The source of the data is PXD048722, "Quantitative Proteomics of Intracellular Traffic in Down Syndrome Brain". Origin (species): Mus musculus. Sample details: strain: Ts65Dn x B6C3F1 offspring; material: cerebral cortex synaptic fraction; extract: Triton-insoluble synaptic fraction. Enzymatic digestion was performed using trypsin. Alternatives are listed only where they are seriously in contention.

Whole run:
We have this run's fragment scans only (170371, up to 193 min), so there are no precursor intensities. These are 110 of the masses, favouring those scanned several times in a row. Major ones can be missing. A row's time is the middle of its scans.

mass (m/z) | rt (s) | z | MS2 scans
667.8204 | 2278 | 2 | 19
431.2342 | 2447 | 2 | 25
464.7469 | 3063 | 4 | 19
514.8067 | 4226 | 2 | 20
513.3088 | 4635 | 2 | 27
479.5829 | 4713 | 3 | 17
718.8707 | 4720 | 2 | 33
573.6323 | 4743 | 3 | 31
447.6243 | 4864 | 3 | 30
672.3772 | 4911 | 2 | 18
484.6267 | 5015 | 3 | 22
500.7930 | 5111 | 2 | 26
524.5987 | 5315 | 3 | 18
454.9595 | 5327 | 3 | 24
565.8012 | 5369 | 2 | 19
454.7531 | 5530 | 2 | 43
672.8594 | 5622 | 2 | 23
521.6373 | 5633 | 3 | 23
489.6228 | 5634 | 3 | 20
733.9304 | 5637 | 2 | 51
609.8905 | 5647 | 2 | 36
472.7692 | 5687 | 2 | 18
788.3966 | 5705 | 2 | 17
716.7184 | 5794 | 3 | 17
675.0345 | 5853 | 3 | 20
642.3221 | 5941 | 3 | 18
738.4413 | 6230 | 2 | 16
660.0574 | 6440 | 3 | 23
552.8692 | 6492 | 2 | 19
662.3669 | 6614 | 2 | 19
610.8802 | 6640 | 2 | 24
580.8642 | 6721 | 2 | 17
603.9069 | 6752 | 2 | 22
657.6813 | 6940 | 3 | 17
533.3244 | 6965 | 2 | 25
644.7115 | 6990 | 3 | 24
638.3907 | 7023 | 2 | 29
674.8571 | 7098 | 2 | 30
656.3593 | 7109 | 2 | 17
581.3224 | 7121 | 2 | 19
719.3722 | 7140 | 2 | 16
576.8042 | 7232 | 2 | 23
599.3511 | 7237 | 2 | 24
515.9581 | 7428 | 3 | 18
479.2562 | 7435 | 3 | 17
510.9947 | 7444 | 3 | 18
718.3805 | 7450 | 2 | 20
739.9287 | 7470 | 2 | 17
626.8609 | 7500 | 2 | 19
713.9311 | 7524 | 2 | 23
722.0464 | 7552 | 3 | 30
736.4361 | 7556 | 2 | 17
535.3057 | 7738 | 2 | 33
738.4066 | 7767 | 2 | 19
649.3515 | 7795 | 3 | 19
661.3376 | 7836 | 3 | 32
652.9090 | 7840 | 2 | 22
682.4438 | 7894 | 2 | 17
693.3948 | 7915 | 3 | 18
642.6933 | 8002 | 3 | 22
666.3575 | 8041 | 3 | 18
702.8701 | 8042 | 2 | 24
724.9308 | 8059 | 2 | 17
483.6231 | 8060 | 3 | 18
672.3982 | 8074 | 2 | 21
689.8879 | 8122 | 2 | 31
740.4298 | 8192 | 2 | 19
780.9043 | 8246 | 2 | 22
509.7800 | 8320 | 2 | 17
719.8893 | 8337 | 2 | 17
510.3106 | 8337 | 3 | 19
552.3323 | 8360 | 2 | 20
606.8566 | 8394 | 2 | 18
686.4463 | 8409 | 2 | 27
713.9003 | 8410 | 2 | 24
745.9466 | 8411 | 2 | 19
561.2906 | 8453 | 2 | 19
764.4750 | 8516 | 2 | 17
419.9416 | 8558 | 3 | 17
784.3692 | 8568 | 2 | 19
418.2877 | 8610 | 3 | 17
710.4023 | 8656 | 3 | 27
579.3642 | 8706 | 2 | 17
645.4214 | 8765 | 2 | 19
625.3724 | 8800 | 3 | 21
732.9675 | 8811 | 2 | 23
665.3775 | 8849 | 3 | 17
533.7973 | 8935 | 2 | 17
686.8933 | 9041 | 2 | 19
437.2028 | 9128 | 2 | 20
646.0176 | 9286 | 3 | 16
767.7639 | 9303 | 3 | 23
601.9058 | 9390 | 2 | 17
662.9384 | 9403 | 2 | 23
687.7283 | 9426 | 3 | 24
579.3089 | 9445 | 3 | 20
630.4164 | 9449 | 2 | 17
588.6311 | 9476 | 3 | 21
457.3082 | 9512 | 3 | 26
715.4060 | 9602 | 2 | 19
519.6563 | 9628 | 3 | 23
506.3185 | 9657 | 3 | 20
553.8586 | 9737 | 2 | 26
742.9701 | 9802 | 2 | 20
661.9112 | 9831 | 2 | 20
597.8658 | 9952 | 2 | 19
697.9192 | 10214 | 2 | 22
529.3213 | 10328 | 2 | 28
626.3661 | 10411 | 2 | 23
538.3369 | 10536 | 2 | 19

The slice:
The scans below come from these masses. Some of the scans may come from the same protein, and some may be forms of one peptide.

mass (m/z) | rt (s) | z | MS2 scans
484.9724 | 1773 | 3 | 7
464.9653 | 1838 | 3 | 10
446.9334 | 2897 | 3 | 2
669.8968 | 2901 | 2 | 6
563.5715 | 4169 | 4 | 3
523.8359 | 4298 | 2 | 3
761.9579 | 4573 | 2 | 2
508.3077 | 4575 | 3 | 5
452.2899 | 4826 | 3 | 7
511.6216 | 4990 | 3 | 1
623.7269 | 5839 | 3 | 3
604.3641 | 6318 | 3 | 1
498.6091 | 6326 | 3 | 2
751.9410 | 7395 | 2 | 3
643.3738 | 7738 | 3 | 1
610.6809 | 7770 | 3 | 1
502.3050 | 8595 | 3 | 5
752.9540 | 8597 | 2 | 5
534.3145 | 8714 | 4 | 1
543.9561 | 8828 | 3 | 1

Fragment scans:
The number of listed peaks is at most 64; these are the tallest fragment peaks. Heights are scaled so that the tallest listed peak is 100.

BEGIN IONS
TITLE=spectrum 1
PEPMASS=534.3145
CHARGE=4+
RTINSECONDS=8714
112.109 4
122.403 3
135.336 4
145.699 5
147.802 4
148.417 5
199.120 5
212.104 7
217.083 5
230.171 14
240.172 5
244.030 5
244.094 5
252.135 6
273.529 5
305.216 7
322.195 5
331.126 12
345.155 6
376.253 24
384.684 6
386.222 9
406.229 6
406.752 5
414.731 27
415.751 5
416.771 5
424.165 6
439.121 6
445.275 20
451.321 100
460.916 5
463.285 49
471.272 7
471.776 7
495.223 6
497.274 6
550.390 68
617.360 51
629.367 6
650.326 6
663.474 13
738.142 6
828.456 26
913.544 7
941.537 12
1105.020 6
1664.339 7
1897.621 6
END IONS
Call: [TMTpro]-ASPGPGGLSGGESLLVK[TMTpro] - 0.99
Source protein: Striatin-4 (Strn4, P58404)
Assigned peaks: y1 = 451.321; y2 = 550.390; y3 = 663.474; b1 = 376.253; b2 = 463.285; b4 = 617.360; b7 = 828.456; b8 = 941.537; b2-H2O = 445.275; a8 = 913.544; GPG internal = 212.104; ES internal = 217.083; GGE internal = 244.094; PGP internal = 252.135; SGGE internal = 331.126; whole tag = 305.216

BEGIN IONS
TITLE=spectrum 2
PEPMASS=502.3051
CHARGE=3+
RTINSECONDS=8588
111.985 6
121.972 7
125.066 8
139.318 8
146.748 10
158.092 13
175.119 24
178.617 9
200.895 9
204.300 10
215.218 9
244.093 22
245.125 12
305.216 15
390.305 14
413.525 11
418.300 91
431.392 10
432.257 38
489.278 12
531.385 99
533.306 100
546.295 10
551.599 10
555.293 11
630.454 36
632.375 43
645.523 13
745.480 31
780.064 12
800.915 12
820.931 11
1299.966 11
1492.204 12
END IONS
Call: [TMTpro]-ILVDQVTGISR - 0.99
Source protein: ELAV-like protein 2 (Elavl2, Q60899)
Assigned peaks: y1 = 175.119; y4 = 432.257; y5 = 533.306; y6 = 632.375; b1 = 418.300; b2 = 531.385; b3 = 630.454; b4 = 745.480; y1-NH3 = 158.092; y2-NH3 = 245.125; a1 = 390.305; DQ internal = 244.093; whole tag = 305.216

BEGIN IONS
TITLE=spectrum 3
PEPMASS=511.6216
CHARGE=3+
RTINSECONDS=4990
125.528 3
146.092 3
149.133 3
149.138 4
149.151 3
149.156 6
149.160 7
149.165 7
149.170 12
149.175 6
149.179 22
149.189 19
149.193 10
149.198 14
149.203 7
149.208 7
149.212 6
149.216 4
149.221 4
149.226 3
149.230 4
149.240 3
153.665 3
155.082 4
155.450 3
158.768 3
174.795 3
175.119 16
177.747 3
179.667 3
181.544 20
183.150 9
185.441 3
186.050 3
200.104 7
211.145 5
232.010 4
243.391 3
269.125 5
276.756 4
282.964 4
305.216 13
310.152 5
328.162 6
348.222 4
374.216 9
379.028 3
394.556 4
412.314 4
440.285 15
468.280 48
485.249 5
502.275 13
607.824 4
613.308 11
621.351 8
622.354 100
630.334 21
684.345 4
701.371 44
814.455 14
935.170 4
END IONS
Call: [TMTpro]-YPGPLAQQAQR - 0.99
Source protein: ELAV-like protein 2 (Elavl2, Q60899)
Assigned peaks: y1 = 175.119; y3 = 374.216; y4 = 502.275; y5 = 630.334; y6 = 701.371; y7 = 814.455; b1 = 468.280; b3 = 622.354; y4-NH3 = 485.249; y5-NH3 = 613.308; y6-NH3 = 684.345; a1 = 440.285; PG internal = 155.082; PL-CO internal = 183.150; AQ internal = 200.104; PL internal = 211.145; AQQ internal = 328.162; whole tag = 305.216

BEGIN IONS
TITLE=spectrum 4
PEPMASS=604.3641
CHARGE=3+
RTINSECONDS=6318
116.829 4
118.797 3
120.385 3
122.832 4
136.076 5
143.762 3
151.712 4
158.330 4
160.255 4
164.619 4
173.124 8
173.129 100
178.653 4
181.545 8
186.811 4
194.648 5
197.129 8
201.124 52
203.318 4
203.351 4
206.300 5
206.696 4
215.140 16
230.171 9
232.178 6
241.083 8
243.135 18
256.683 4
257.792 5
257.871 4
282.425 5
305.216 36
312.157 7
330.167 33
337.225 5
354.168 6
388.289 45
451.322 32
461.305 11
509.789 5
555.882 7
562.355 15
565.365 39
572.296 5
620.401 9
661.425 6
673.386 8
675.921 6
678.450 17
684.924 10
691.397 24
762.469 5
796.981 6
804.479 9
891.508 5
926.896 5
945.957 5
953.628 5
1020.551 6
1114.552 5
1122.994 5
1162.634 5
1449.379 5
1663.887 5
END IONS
Call: SLEIEEK[TMTpro]INK[TMTpro] - 0.99
Source protein: Serine/threonine-protein phosphatase 2A 55 kDa regulatory subunit B alpha isoform (Ppp2r2a, Q6P1F6) (or a close relative)
Assigned peaks: y1 = 451.322; y2 = 565.365; y3 = 678.450; y4++ = 555.882; y5++ = 620.401; y6++ = 684.924; b2 = 201.124; b3 = 330.167; b5 = 572.296; y3-NH3 = 661.425; y6-H2O++ = 675.921; y8-H2O++ = 796.981; b3-H2O = 312.157; a2 = 173.129; LE-CO internal = 215.140; LE internal = 243.135; EK[TMTpro] internal = 562.355; EEK[TMTpro]-H2O internal = 673.386; EEK[TMTpro] internal = 691.397; IEEK[TMTpro] internal = 804.479; whole tag = 305.216

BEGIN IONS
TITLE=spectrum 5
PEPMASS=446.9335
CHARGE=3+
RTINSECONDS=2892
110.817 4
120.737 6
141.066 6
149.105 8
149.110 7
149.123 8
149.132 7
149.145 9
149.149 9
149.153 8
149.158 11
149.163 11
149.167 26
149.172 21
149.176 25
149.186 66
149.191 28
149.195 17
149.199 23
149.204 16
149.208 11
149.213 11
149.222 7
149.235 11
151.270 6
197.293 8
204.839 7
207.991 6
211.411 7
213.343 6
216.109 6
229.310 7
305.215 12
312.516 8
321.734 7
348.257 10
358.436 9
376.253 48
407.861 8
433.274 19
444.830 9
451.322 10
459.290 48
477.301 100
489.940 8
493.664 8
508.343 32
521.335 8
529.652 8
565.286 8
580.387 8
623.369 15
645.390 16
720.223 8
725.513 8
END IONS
Call: [TMTpro]-ATPAADGK[TMTpro] - 0.99
Source protein: Cell cycle exit and neuronal differentiation protein 1 (Cend1, Q9JKC6)
Assigned peaks: y1 = 451.322; y2 = 508.343; y3 = 623.369; b1 = 376.253; b2 = 477.301; b4 = 645.390; b2-H2O = 459.290; a1 = 348.257; whole tag = 305.215

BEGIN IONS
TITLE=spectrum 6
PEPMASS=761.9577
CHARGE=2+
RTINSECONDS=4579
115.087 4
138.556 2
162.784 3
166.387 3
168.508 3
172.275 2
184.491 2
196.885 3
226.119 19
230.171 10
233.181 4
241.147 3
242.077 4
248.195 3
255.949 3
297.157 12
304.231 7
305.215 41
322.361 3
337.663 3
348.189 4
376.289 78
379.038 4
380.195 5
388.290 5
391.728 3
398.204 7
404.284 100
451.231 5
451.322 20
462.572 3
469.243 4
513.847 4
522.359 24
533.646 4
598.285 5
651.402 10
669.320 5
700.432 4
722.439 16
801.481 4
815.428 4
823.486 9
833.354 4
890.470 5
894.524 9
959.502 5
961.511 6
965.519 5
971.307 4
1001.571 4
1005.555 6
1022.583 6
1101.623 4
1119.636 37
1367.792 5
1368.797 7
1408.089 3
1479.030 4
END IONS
Call: [TMTpro]-VPQATAEAK[TMTpro] - 0.99
Source protein: Cell cycle exit and neuronal differentiation protein 1 (Cend1, Q9JKC6)
Assigned peaks: y1 = 451.322; y2 = 522.359; y3 = 651.402; y4 = 722.439; y5 = 823.486; y6 = 894.524; y7 = 1022.583; y8 = 1119.636; b1 = 404.284; b4 = 700.432; b5 = 801.481; b7 = 1001.571; y7-NH3 = 1005.555; y8-H2O = 1101.623; a1 = 376.289; PQ internal = 226.119; PQA internal = 297.157; PQAT internal = 398.204; PQATA internal = 469.243; PQATAE internal = 598.285; whole tag = 305.215

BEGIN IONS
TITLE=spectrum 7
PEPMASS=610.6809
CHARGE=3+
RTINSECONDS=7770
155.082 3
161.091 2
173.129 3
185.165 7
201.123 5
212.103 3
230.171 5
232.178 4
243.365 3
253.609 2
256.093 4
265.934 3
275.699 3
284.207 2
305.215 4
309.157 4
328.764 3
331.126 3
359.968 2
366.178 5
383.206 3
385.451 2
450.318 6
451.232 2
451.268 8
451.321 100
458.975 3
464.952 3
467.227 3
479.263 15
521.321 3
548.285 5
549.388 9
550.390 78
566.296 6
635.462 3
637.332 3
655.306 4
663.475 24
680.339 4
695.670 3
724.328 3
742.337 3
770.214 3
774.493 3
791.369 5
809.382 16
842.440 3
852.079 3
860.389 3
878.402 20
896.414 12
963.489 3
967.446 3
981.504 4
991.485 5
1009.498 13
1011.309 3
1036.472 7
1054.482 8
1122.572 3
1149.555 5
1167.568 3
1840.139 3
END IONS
Compared with scan 1, this peptide measures about 304.21 Da lighter. Recurring here: that scan's y1, y2 and y3. Moved by the same mass: scan 1's b8 to 637.332.
Call: ASPGPGGLSGGESLLVK[TMTpro] - 0.90
Source protein: Striatin-4 (Strn4, P58404)
Assigned peaks: y1 = 451.321; y2 = 550.390; y2++ = 275.699; y3 = 663.475; b6 = 467.227; b8 = 637.332; b12 = 967.446; b13 = 1054.482; b14 = 1167.568; b13-H2O = 1036.472; b14-H2O = 1149.555; PG internal = 155.082; LS-CO internal = 173.129; LS internal = 201.123; GPG internal = 212.103; PGPG internal = 309.157; SGGE internal = 331.126; PGPGG internal = 366.178; PGPGGL internal = 479.263; whole tag = 305.215

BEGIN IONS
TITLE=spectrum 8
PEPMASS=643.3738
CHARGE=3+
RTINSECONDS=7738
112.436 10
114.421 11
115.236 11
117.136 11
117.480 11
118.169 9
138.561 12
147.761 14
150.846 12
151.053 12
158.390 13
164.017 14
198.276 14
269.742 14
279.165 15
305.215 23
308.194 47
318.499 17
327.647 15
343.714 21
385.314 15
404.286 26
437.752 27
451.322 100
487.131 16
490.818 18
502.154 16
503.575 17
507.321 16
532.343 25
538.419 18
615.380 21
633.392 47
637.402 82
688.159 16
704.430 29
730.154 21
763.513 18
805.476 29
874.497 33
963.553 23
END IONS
Call: [TMTpro]-VQTATSANTLWK[TMTpro] - 0.99
Source protein: ArfGAP with SH3 domain, ankyrin repeat and PH domain 2 (Asap2, E9PX52)
Assigned peaks: y1 = 451.322; y2 = 637.402; b1 = 404.286; b2 = 532.343; b3 = 633.392; b4 = 704.430; b5 = 805.476; b7 = 963.553; b3-H2O = 615.380; b6-H2O = 874.497; whole tag = 305.215

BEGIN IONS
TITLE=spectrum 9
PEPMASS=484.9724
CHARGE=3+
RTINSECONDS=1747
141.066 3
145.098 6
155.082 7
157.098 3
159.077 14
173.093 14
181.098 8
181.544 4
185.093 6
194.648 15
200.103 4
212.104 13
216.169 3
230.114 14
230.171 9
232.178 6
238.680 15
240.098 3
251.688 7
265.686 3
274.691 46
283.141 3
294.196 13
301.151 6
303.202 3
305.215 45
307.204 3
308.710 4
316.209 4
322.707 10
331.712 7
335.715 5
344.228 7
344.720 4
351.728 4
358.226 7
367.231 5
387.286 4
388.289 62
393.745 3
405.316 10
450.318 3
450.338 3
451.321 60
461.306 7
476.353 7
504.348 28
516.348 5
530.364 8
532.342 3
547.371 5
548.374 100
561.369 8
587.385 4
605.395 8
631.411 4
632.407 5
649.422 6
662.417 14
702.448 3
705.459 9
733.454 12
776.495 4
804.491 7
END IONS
Call: K[TMTpro]ATGAATPK[TMTpro] - 0.90
Source protein: Histone H1.3 (H1-3, P43277) (or a close relative)
Assigned peaks: y1 = 451.321; y2 = 548.374; y2++ = 274.691; y3 = 649.422; b2 = 504.348; b3 = 605.395; b3++ = 303.202; b4 = 662.417; b4++ = 331.712; b5 = 733.454; b5++ = 367.231; b6 = 804.491; y2-H2O = 530.364; y3-H2O = 631.411; y3-H2O++ = 316.209; y4-H2O = 702.448; y4-H2O++ = 351.728; b3-H2O = 587.385; b3-H2O++ = 294.196; b4-H2O++ = 322.707; b5-H2O++ = 358.226; b6-H2O++ = 393.745; a1 = 405.316; a2 = 476.353; a5 = 705.459; a6 = 776.495; TG-H2O internal = 141.066; AT-CO internal = 145.098; AT-H2O internal = 155.082; TG internal = 159.077; AT internal = 173.093; GAA internal = 200.103; ATG-H2O internal = 212.104; ATG internal = 230.114; ATGA internal = 301.151; whole tag = 305.215

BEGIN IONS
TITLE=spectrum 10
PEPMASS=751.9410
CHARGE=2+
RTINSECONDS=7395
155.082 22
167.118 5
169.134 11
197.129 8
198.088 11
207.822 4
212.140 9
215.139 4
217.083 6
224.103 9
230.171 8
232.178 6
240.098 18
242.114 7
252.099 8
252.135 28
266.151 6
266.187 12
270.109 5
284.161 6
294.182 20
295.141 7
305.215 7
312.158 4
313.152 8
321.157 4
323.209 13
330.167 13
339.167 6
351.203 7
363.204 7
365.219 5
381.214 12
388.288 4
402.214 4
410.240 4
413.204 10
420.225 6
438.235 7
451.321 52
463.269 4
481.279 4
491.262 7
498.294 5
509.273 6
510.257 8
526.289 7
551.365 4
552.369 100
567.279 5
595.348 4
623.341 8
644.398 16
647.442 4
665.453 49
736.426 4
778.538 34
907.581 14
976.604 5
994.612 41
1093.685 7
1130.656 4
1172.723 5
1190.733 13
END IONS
Call: [TMTpro]-GM[Oxidation]VITETK[TMTpro] - 0.85
Source protein: Golgin subfamily A member 4 (Golga4, Q91VW5)
Assigned peaks: y1 = 451.321; y2 = 552.369; y6 = 994.612; b2 = 509.273; y6-H2O = 976.604; b2-H2O = 491.262; a2 = 481.279; whole tag = 305.215

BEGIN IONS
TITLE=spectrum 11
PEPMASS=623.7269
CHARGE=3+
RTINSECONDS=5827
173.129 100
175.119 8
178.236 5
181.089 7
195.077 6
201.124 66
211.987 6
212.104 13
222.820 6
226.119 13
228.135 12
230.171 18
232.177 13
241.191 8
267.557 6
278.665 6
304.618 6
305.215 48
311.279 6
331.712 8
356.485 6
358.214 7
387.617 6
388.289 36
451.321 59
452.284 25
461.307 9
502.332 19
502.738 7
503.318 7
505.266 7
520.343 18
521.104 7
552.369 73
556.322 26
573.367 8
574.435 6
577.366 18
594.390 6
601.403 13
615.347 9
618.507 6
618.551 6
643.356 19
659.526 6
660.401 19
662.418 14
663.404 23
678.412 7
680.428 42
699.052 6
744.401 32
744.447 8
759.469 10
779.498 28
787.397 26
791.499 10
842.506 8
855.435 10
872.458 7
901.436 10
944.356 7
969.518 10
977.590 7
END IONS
Call: SLVSK[TMTpro]GTLVQTK[TMTpro] - 0.99
Source protein: Histone H1.3 (H1-3, P43277) (or a close relative)
Assigned peaks: y1 = 451.321; y2 = 552.369; y3 = 680.428; y4 = 779.498; b2 = 201.124; b7 = 977.590; y3-H2O = 662.418; y3-NH3 = 663.404; y3-H2O++ = 331.712; a2 = 173.129; SK[TMTpro]G internal = 577.366; SK[TMTpro]GT internal = 678.412; whole tag = 305.215

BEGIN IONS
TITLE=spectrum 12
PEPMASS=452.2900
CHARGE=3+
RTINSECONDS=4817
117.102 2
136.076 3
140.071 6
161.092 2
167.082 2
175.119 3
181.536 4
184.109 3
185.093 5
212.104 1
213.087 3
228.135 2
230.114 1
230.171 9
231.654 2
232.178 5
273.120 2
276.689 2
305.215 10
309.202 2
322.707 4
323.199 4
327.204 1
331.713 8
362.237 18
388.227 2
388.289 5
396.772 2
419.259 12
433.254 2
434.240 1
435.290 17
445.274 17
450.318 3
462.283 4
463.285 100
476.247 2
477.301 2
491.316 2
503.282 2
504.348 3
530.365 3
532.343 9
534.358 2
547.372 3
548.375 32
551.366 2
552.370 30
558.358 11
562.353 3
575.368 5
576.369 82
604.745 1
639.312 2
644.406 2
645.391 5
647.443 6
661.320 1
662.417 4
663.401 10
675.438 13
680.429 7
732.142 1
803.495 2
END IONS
Relative to scan 11, the neutral mass is about 514.31 Da lighter. The peaks in common include that scan's y2 and y3. Moved by the same mass: that scan's b7 to 463.285 (b2 here).
Call: [TMTpro]-GTLVQTK[TMTpro] - 0.95
Source protein: Histone H1.3 (H1-3, P43277) (or a close relative)
Assigned peaks: y2 = 552.370; y2++ = 276.689; y3 = 680.429; b1 = 362.237; b2 = 463.285; b3 = 576.369; b4 = 675.438; b5 = 803.495; y2-H2O = 534.358; y3-H2O = 662.417; y3-NH3 = 663.401; y3-H2O++ = 331.713; b2-H2O = 445.274; b3-H2O = 558.358; a2 = 435.290; a3 = 548.375; a4 = 647.443; QT-H2O internal = 212.104; VQ internal = 228.135; QT internal = 230.114; whole tag = 305.215

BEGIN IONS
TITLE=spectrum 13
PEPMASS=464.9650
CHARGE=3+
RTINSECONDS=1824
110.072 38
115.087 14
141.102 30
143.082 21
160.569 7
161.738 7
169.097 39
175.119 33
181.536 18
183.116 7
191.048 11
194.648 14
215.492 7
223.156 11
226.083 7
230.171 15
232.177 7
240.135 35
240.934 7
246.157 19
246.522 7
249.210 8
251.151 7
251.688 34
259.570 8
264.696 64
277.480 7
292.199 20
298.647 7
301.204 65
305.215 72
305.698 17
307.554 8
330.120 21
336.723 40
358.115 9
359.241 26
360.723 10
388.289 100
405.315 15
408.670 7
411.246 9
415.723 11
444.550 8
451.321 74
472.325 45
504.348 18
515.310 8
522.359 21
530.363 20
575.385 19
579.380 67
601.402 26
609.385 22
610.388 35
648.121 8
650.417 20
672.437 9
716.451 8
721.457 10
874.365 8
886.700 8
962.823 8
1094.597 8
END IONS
Call: K[TMTpro]PAAAAGAK[TMTpro] - 0.95
Source protein: Histone H1.3 (H1-3, P43277) (or a close relative)
Assigned peaks: y1 = 451.321; y2 = 522.359; y3 = 579.380; y4 = 650.417; y5 = 721.457; b2 = 530.363; b3 = 601.402; b3++ = 301.204; b4 = 672.437; b4++ = 336.723; y2-H2O = 504.348; b3-H2O++ = 292.199; a1 = 405.315; PAA internal = 240.135; whole tag = 305.215

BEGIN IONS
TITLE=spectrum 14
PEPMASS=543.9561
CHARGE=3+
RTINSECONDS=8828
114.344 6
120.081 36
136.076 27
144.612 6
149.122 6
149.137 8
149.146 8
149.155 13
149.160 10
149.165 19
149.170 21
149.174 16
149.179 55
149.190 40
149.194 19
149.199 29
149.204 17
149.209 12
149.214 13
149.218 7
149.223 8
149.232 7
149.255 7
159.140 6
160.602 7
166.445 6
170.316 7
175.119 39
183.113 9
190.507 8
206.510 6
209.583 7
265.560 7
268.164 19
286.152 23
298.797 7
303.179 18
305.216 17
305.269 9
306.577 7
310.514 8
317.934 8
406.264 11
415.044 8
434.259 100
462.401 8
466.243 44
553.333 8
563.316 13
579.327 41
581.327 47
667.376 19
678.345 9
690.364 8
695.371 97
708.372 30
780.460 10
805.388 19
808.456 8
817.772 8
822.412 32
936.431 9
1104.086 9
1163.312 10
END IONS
Call: [TMTpro]-EFNLNELYQR - 0.99
Source protein: Thioredoxin-related transmembrane protein 2 (Tmx2, Q9D710)
Assigned peaks: y1 = 175.119; y2 = 303.179; y3 = 466.243; y4 = 579.327; y5 = 708.372; y6 = 822.412; b1 = 434.259; b2 = 581.327; b3 = 695.371; b4 = 808.456; y2-NH3 = 286.152; y5-H2O = 690.364; y6-NH3 = 805.388; b2-H2O = 563.316; b3-NH3 = 678.345; a1 = 406.264; a2 = 553.333; a3 = 667.376; a4 = 780.460; imm(F) = 120.081; imm(Y) = 136.076; whole tag = 305.216

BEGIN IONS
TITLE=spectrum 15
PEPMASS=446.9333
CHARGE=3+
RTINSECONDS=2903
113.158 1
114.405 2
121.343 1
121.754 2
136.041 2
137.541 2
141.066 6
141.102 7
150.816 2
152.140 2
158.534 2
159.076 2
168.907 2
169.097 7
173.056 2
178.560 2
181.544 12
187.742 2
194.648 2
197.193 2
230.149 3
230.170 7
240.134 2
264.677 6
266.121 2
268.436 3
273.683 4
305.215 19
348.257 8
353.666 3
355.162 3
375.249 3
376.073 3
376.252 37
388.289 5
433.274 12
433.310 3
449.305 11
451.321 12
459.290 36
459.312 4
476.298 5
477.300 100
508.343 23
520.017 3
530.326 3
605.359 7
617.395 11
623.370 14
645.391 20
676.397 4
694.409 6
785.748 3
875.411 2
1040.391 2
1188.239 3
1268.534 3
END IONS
The same precursor as scan 5 and at about the same time. Shared peaks include scan 5's b1, b2, b4, y1, y2 and y3.
Call: [TMTpro]-ATPAADGK[TMTpro] - 0.99
Source protein: Cell cycle exit and neuronal differentiation protein 1 (Cend1, Q9JKC6)
Assigned peaks: y1 = 451.321; y2 = 508.343; y3 = 623.370; y4 = 694.409; b1 = 376.252; b2 = 477.300; b4 = 645.391; y1-H2O = 433.310; y3-H2O = 605.359; y4-H2O = 676.397; b2-H2O = 459.290; a1 = 348.257; a2 = 449.305; a4 = 617.395; PA-CO internal = 141.102; PA internal = 169.097; DG internal = 173.056; PAA internal = 240.134; PAAD internal = 355.162; whole tag = 305.215

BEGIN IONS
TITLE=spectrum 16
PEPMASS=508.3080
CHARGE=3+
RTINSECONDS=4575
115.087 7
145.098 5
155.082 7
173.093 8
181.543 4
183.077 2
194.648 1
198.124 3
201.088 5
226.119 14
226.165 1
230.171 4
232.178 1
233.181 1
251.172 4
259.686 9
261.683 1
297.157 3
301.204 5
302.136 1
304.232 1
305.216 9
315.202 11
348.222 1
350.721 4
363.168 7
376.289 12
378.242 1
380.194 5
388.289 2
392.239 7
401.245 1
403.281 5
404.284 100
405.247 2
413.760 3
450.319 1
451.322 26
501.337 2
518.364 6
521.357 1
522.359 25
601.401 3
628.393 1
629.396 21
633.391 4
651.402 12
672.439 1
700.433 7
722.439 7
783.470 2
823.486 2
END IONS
The same neutral mass as scan 6, at another charge and at about the same time. Recurring here: that scan's b1, b4, y1, y2, y3, y4 and y5.
Call: [TMTpro]-VPQATAEAK[TMTpro] - 0.99
Source protein: Cell cycle exit and neuronal differentiation protein 1 (Cend1, Q9JKC6)
Assigned peaks: y1 = 451.322; y1++ = 226.165; y2 = 522.359; y2++ = 261.683; y3 = 651.402; y4 = 722.439; y5 = 823.486; b1 = 404.284; b2 = 501.337; b3 = 629.396; b4 = 700.433; y3-H2O = 633.391; b5-H2O = 783.470; a1 = 376.289; a3 = 601.401; a4 = 672.439; AT-CO internal = 145.098; AT-H2O internal = 155.082; AT internal = 173.093; AE-H2O internal = 183.077; PQ-CO internal = 198.124; AE internal = 201.088; PQ internal = 226.119; PQA internal = 297.157; TAE internal = 302.136; whole tag = 305.216

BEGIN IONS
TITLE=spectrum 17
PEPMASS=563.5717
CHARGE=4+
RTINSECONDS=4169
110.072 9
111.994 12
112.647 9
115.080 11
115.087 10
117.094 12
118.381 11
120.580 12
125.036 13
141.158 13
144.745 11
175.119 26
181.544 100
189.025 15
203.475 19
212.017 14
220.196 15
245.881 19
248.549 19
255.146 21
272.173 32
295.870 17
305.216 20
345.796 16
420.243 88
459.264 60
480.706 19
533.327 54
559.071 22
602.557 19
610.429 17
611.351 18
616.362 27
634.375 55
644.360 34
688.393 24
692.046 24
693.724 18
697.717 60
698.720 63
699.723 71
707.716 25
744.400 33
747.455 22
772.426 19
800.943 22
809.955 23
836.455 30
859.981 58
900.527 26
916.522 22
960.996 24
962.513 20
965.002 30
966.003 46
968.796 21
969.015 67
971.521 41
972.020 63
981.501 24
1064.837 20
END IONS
Call: [TMTpro]-DITLEASRENNK[TMTpro]PR - 0.99
Source protein: Serine/threonine-protein phosphatase 2A 55 kDa regulatory subunit B alpha isoform (Ppp2r2a, Q6P1F6)
Assigned peaks: y1 = 175.119; y2 = 272.173; y9++ = 688.393; y9+++ = 459.264; y12++ = 859.981; y13++ = 916.522; y13+++ = 611.351; b1 = 420.243; b2 = 533.327; b3 = 634.375; b4 = 747.455; y2-NH3 = 255.146; y8-NH3++ = 644.360; y10-NH3++ = 744.400; y11-NH3++ = 800.943; b3-H2O = 616.362; parent-H2O++++ = 559.071; whole tag = 305.216

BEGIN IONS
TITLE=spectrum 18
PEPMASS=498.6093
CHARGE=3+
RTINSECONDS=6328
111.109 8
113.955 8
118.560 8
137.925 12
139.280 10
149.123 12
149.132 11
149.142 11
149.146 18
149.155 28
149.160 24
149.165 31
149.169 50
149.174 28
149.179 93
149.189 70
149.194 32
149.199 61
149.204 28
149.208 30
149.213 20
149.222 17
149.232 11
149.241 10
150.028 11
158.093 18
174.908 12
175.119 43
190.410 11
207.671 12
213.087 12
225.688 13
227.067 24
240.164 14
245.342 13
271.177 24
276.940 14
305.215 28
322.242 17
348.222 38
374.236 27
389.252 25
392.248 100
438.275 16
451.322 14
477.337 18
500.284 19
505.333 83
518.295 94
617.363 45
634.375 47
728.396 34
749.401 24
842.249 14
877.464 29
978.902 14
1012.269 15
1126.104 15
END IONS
Call: [TMTpro]-SLEDQVETLR - 0.99
Source protein: Glucosidase 2 subunit beta (Prkcsh, O08795)
Assigned peaks: y1 = 175.119; y3 = 389.252; y4 = 518.295; y5 = 617.363; b1 = 392.248; b2 = 505.333; b3 = 634.375; b4 = 749.401; b5 = 877.464; y1-NH3 = 158.093; y2-NH3 = 271.177; y4-H2O = 500.284; y6-NH3 = 728.396; a2 = 477.337; whole tag = 305.215

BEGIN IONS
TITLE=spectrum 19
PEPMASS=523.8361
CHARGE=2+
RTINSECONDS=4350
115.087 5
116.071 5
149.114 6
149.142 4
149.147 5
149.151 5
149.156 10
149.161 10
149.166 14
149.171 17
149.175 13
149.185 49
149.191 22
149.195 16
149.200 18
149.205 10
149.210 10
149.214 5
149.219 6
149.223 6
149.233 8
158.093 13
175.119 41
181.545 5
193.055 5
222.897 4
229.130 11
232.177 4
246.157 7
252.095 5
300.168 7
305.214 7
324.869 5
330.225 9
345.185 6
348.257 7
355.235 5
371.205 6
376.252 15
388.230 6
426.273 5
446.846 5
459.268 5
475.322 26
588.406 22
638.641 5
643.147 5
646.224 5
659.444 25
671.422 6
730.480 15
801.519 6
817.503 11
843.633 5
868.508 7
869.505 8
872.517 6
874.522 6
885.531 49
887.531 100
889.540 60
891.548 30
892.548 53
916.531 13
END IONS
Call: [TMTpro]-AVIAAAAR - 0.99
Source protein: Vang-like protein 2 (Vangl2, Q91ZD4)
Assigned peaks: y1 = 175.119; y2 = 246.157; y4 = 388.230; y5 = 459.268; y7 = 671.422; b1 = 376.252; b2 = 475.322; b3 = 588.406; b4 = 659.444; b5 = 730.480; b6 = 801.519; y1-NH3 = 158.093; y2-NH3 = 229.130; y3-NH3 = 300.168; y4-NH3 = 371.205; a1 = 348.257; VIAA internal = 355.235; whole tag = 305.214

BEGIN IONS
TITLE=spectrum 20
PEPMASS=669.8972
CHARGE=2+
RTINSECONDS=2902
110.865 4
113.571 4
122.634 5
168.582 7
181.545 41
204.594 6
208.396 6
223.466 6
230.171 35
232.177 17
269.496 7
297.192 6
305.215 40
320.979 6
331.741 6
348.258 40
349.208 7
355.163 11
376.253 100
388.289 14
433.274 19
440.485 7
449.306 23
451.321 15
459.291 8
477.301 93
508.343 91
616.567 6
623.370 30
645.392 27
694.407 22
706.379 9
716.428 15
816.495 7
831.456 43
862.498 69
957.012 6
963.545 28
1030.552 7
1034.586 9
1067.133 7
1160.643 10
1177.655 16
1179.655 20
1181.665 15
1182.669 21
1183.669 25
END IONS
Same neutral mass as scan 5, at another charge and at about the same time. Recurring here: scan 5's b1, b2, b4, y1, y2 and y3.
Call: [TMTpro]-ATPAADGK[TMTpro] - 0.99
Source protein: Cell cycle exit and neuronal differentiation protein 1 (Cend1, Q9JKC6)
Assigned peaks: y1 = 451.321; y2 = 508.343; y3 = 623.370; y4 = 694.407; y6 = 862.498; y7 = 963.545; b1 = 376.253; b2 = 477.301; b4 = 645.392; b5 = 716.428; b6 = 831.456; b2-H2O = 459.291; a1 = 348.258; a2 = 449.306; PAAD internal = 355.163; whole tag = 305.215

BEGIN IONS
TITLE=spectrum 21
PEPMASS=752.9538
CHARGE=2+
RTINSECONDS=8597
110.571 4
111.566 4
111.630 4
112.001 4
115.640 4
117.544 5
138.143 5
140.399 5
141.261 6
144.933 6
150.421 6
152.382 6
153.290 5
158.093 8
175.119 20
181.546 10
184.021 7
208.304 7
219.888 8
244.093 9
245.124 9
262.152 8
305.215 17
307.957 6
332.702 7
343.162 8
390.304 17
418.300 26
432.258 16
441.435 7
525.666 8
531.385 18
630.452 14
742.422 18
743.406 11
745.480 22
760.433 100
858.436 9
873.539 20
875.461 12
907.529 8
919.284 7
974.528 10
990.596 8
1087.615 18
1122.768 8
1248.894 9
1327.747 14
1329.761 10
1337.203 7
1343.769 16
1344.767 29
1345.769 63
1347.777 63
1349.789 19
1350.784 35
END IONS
The same neutral mass as scan 2, at another charge and at about the same time. Shared peaks include that scan's b1, b2, b3, b4, y1 and y4.
Call: [TMTpro]-ILVDQVTGISR - 0.99
Source protein: ELAV-like protein 2 (Elavl2, Q60899)
Assigned peaks: y1 = 175.119; y2 = 262.152; y4 = 432.258; y7 = 760.433; y8 = 875.461; y9 = 974.528; y10 = 1087.615; b1 = 418.300; b2 = 531.385; b3 = 630.452; b4 = 745.480; b5 = 873.539; y1-NH3 = 158.093; y2-NH3 = 245.124; y7-H2O = 742.422; y7-NH3 = 743.406; y8-NH3 = 858.436; a1 = 390.304; DQ internal = 244.093; VDQ internal = 343.162; whole tag = 305.215

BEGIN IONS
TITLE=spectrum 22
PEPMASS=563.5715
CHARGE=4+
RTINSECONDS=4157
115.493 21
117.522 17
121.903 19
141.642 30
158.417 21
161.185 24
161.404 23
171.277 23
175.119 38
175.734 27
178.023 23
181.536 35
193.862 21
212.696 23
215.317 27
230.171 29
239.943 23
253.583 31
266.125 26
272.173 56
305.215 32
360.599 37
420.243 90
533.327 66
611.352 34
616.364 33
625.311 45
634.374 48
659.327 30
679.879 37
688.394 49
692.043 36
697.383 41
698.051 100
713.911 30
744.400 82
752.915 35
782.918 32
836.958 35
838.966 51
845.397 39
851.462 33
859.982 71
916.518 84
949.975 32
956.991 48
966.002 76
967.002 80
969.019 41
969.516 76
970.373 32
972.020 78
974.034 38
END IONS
Same precursor as scan 17 and at about the same time. Recurring here: that scan's b2, b3, y1, y2, y9++, y12++, y13++ and y13+++.
Call: [TMTpro]-DITLEASRENNK[TMTpro]PR - 0.99
Source protein: Serine/threonine-protein phosphatase 2A 55 kDa regulatory subunit B alpha isoform (Ppp2r2a, Q6P1F6)
Assigned peaks: y1 = 175.119; y2 = 272.173; y9++ = 688.394; y10++ = 752.915; y12++ = 859.982; y13++ = 916.518; y13+++ = 611.352; b1 = 420.243; b2 = 533.327; b3 = 634.374; y9-NH3++ = 679.879; y10-NH3++ = 744.400; y12-NH3++ = 851.462; b3-H2O = 616.364; whole tag = 305.215

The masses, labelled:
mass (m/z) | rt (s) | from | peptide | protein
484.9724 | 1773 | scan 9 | K[TMTpro]ATGAATPK[TMTpro] | H1-3 (or a close relative)
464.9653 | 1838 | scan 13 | K[TMTpro]PAAAAGAK[TMTpro] | H1-3 (or a close relative)
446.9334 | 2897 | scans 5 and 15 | [TMTpro]-ATPAADGK[TMTpro] | Cend1
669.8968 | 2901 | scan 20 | [TMTpro]-ATPAADGK[TMTpro] | Cend1
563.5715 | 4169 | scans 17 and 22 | [TMTpro]-DITLEASRENNK[TMTpro]PR | Ppp2r2a
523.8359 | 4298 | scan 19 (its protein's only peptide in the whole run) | [TMTpro]-AVIAAAAR | Vangl2 (rests on one peptide)
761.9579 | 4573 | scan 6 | [TMTpro]-VPQATAEAK[TMTpro] | Cend1
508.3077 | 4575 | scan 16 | [TMTpro]-VPQATAEAK[TMTpro] | Cend1
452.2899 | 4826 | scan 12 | [TMTpro]-GTLVQTK[TMTpro] | H1-3 (or a close relative)
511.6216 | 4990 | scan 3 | [TMTpro]-YPGPLAQQAQR | Elavl2
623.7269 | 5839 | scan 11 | SLVSK[TMTpro]GTLVQTK[TMTpro] | H1-3 (or a close relative)
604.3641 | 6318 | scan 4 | SLEIEEK[TMTpro]INK[TMTpro] | Ppp2r2a (or a close relative)
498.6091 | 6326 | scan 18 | [TMTpro]-SLEDQVETLR | Prkcsh
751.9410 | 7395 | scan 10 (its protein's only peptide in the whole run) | [TMTpro]-GM[Oxidation]VITETK[TMTpro] | Golga4 (rests on one peptide)
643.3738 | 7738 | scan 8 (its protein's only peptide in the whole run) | [TMTpro]-VQTATSANTLWK[TMTpro] | Asap2 (rests on one peptide)
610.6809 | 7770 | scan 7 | ASPGPGGLSGGESLLVK[TMTpro] | Strn4
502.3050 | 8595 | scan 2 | [TMTpro]-ILVDQVTGISR | Elavl2
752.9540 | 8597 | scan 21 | [TMTpro]-ILVDQVTGISR | Elavl2
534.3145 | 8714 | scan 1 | [TMTpro]-ASPGPGGLSGGESLLVK[TMTpro] | Strn4
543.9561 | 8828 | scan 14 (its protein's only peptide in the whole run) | [TMTpro]-EFNLNELYQR | Tmx2 (rests on one peptide)

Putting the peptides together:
- Scans 2, 3 and 21: 2 peptides of ELAV-like protein 2 (Elavl2, Q60899). These scans cover residues 156-166 and 226-236 of its 360 residues.
- Scans 4, 17 and 22: 2 peptides of Serine/threonine-protein phosphatase 2A 55 kDa regulatory subunit B alpha isoform (Ppp2r2a, Q6P1F6). These scans cover residues 89-98 and 376-389 of its 447 residues. 1 of the peptides could also come from a close relative.
- Scans 5, 6, 15, 16 and 20: 2 peptides of Cell cycle exit and neuronal differentiation protein 1 (Cend1, Q9JKC6). These scans cover residues 17-33 of its 149 residues.
- Scans 9, 11, 12 and 13: 4 peptides of Histone H1.3 (H1-3, P43277). These scans cover residues 87-98, 141-149 and 161-169 of its 221 residues. Each could also come from a close relative.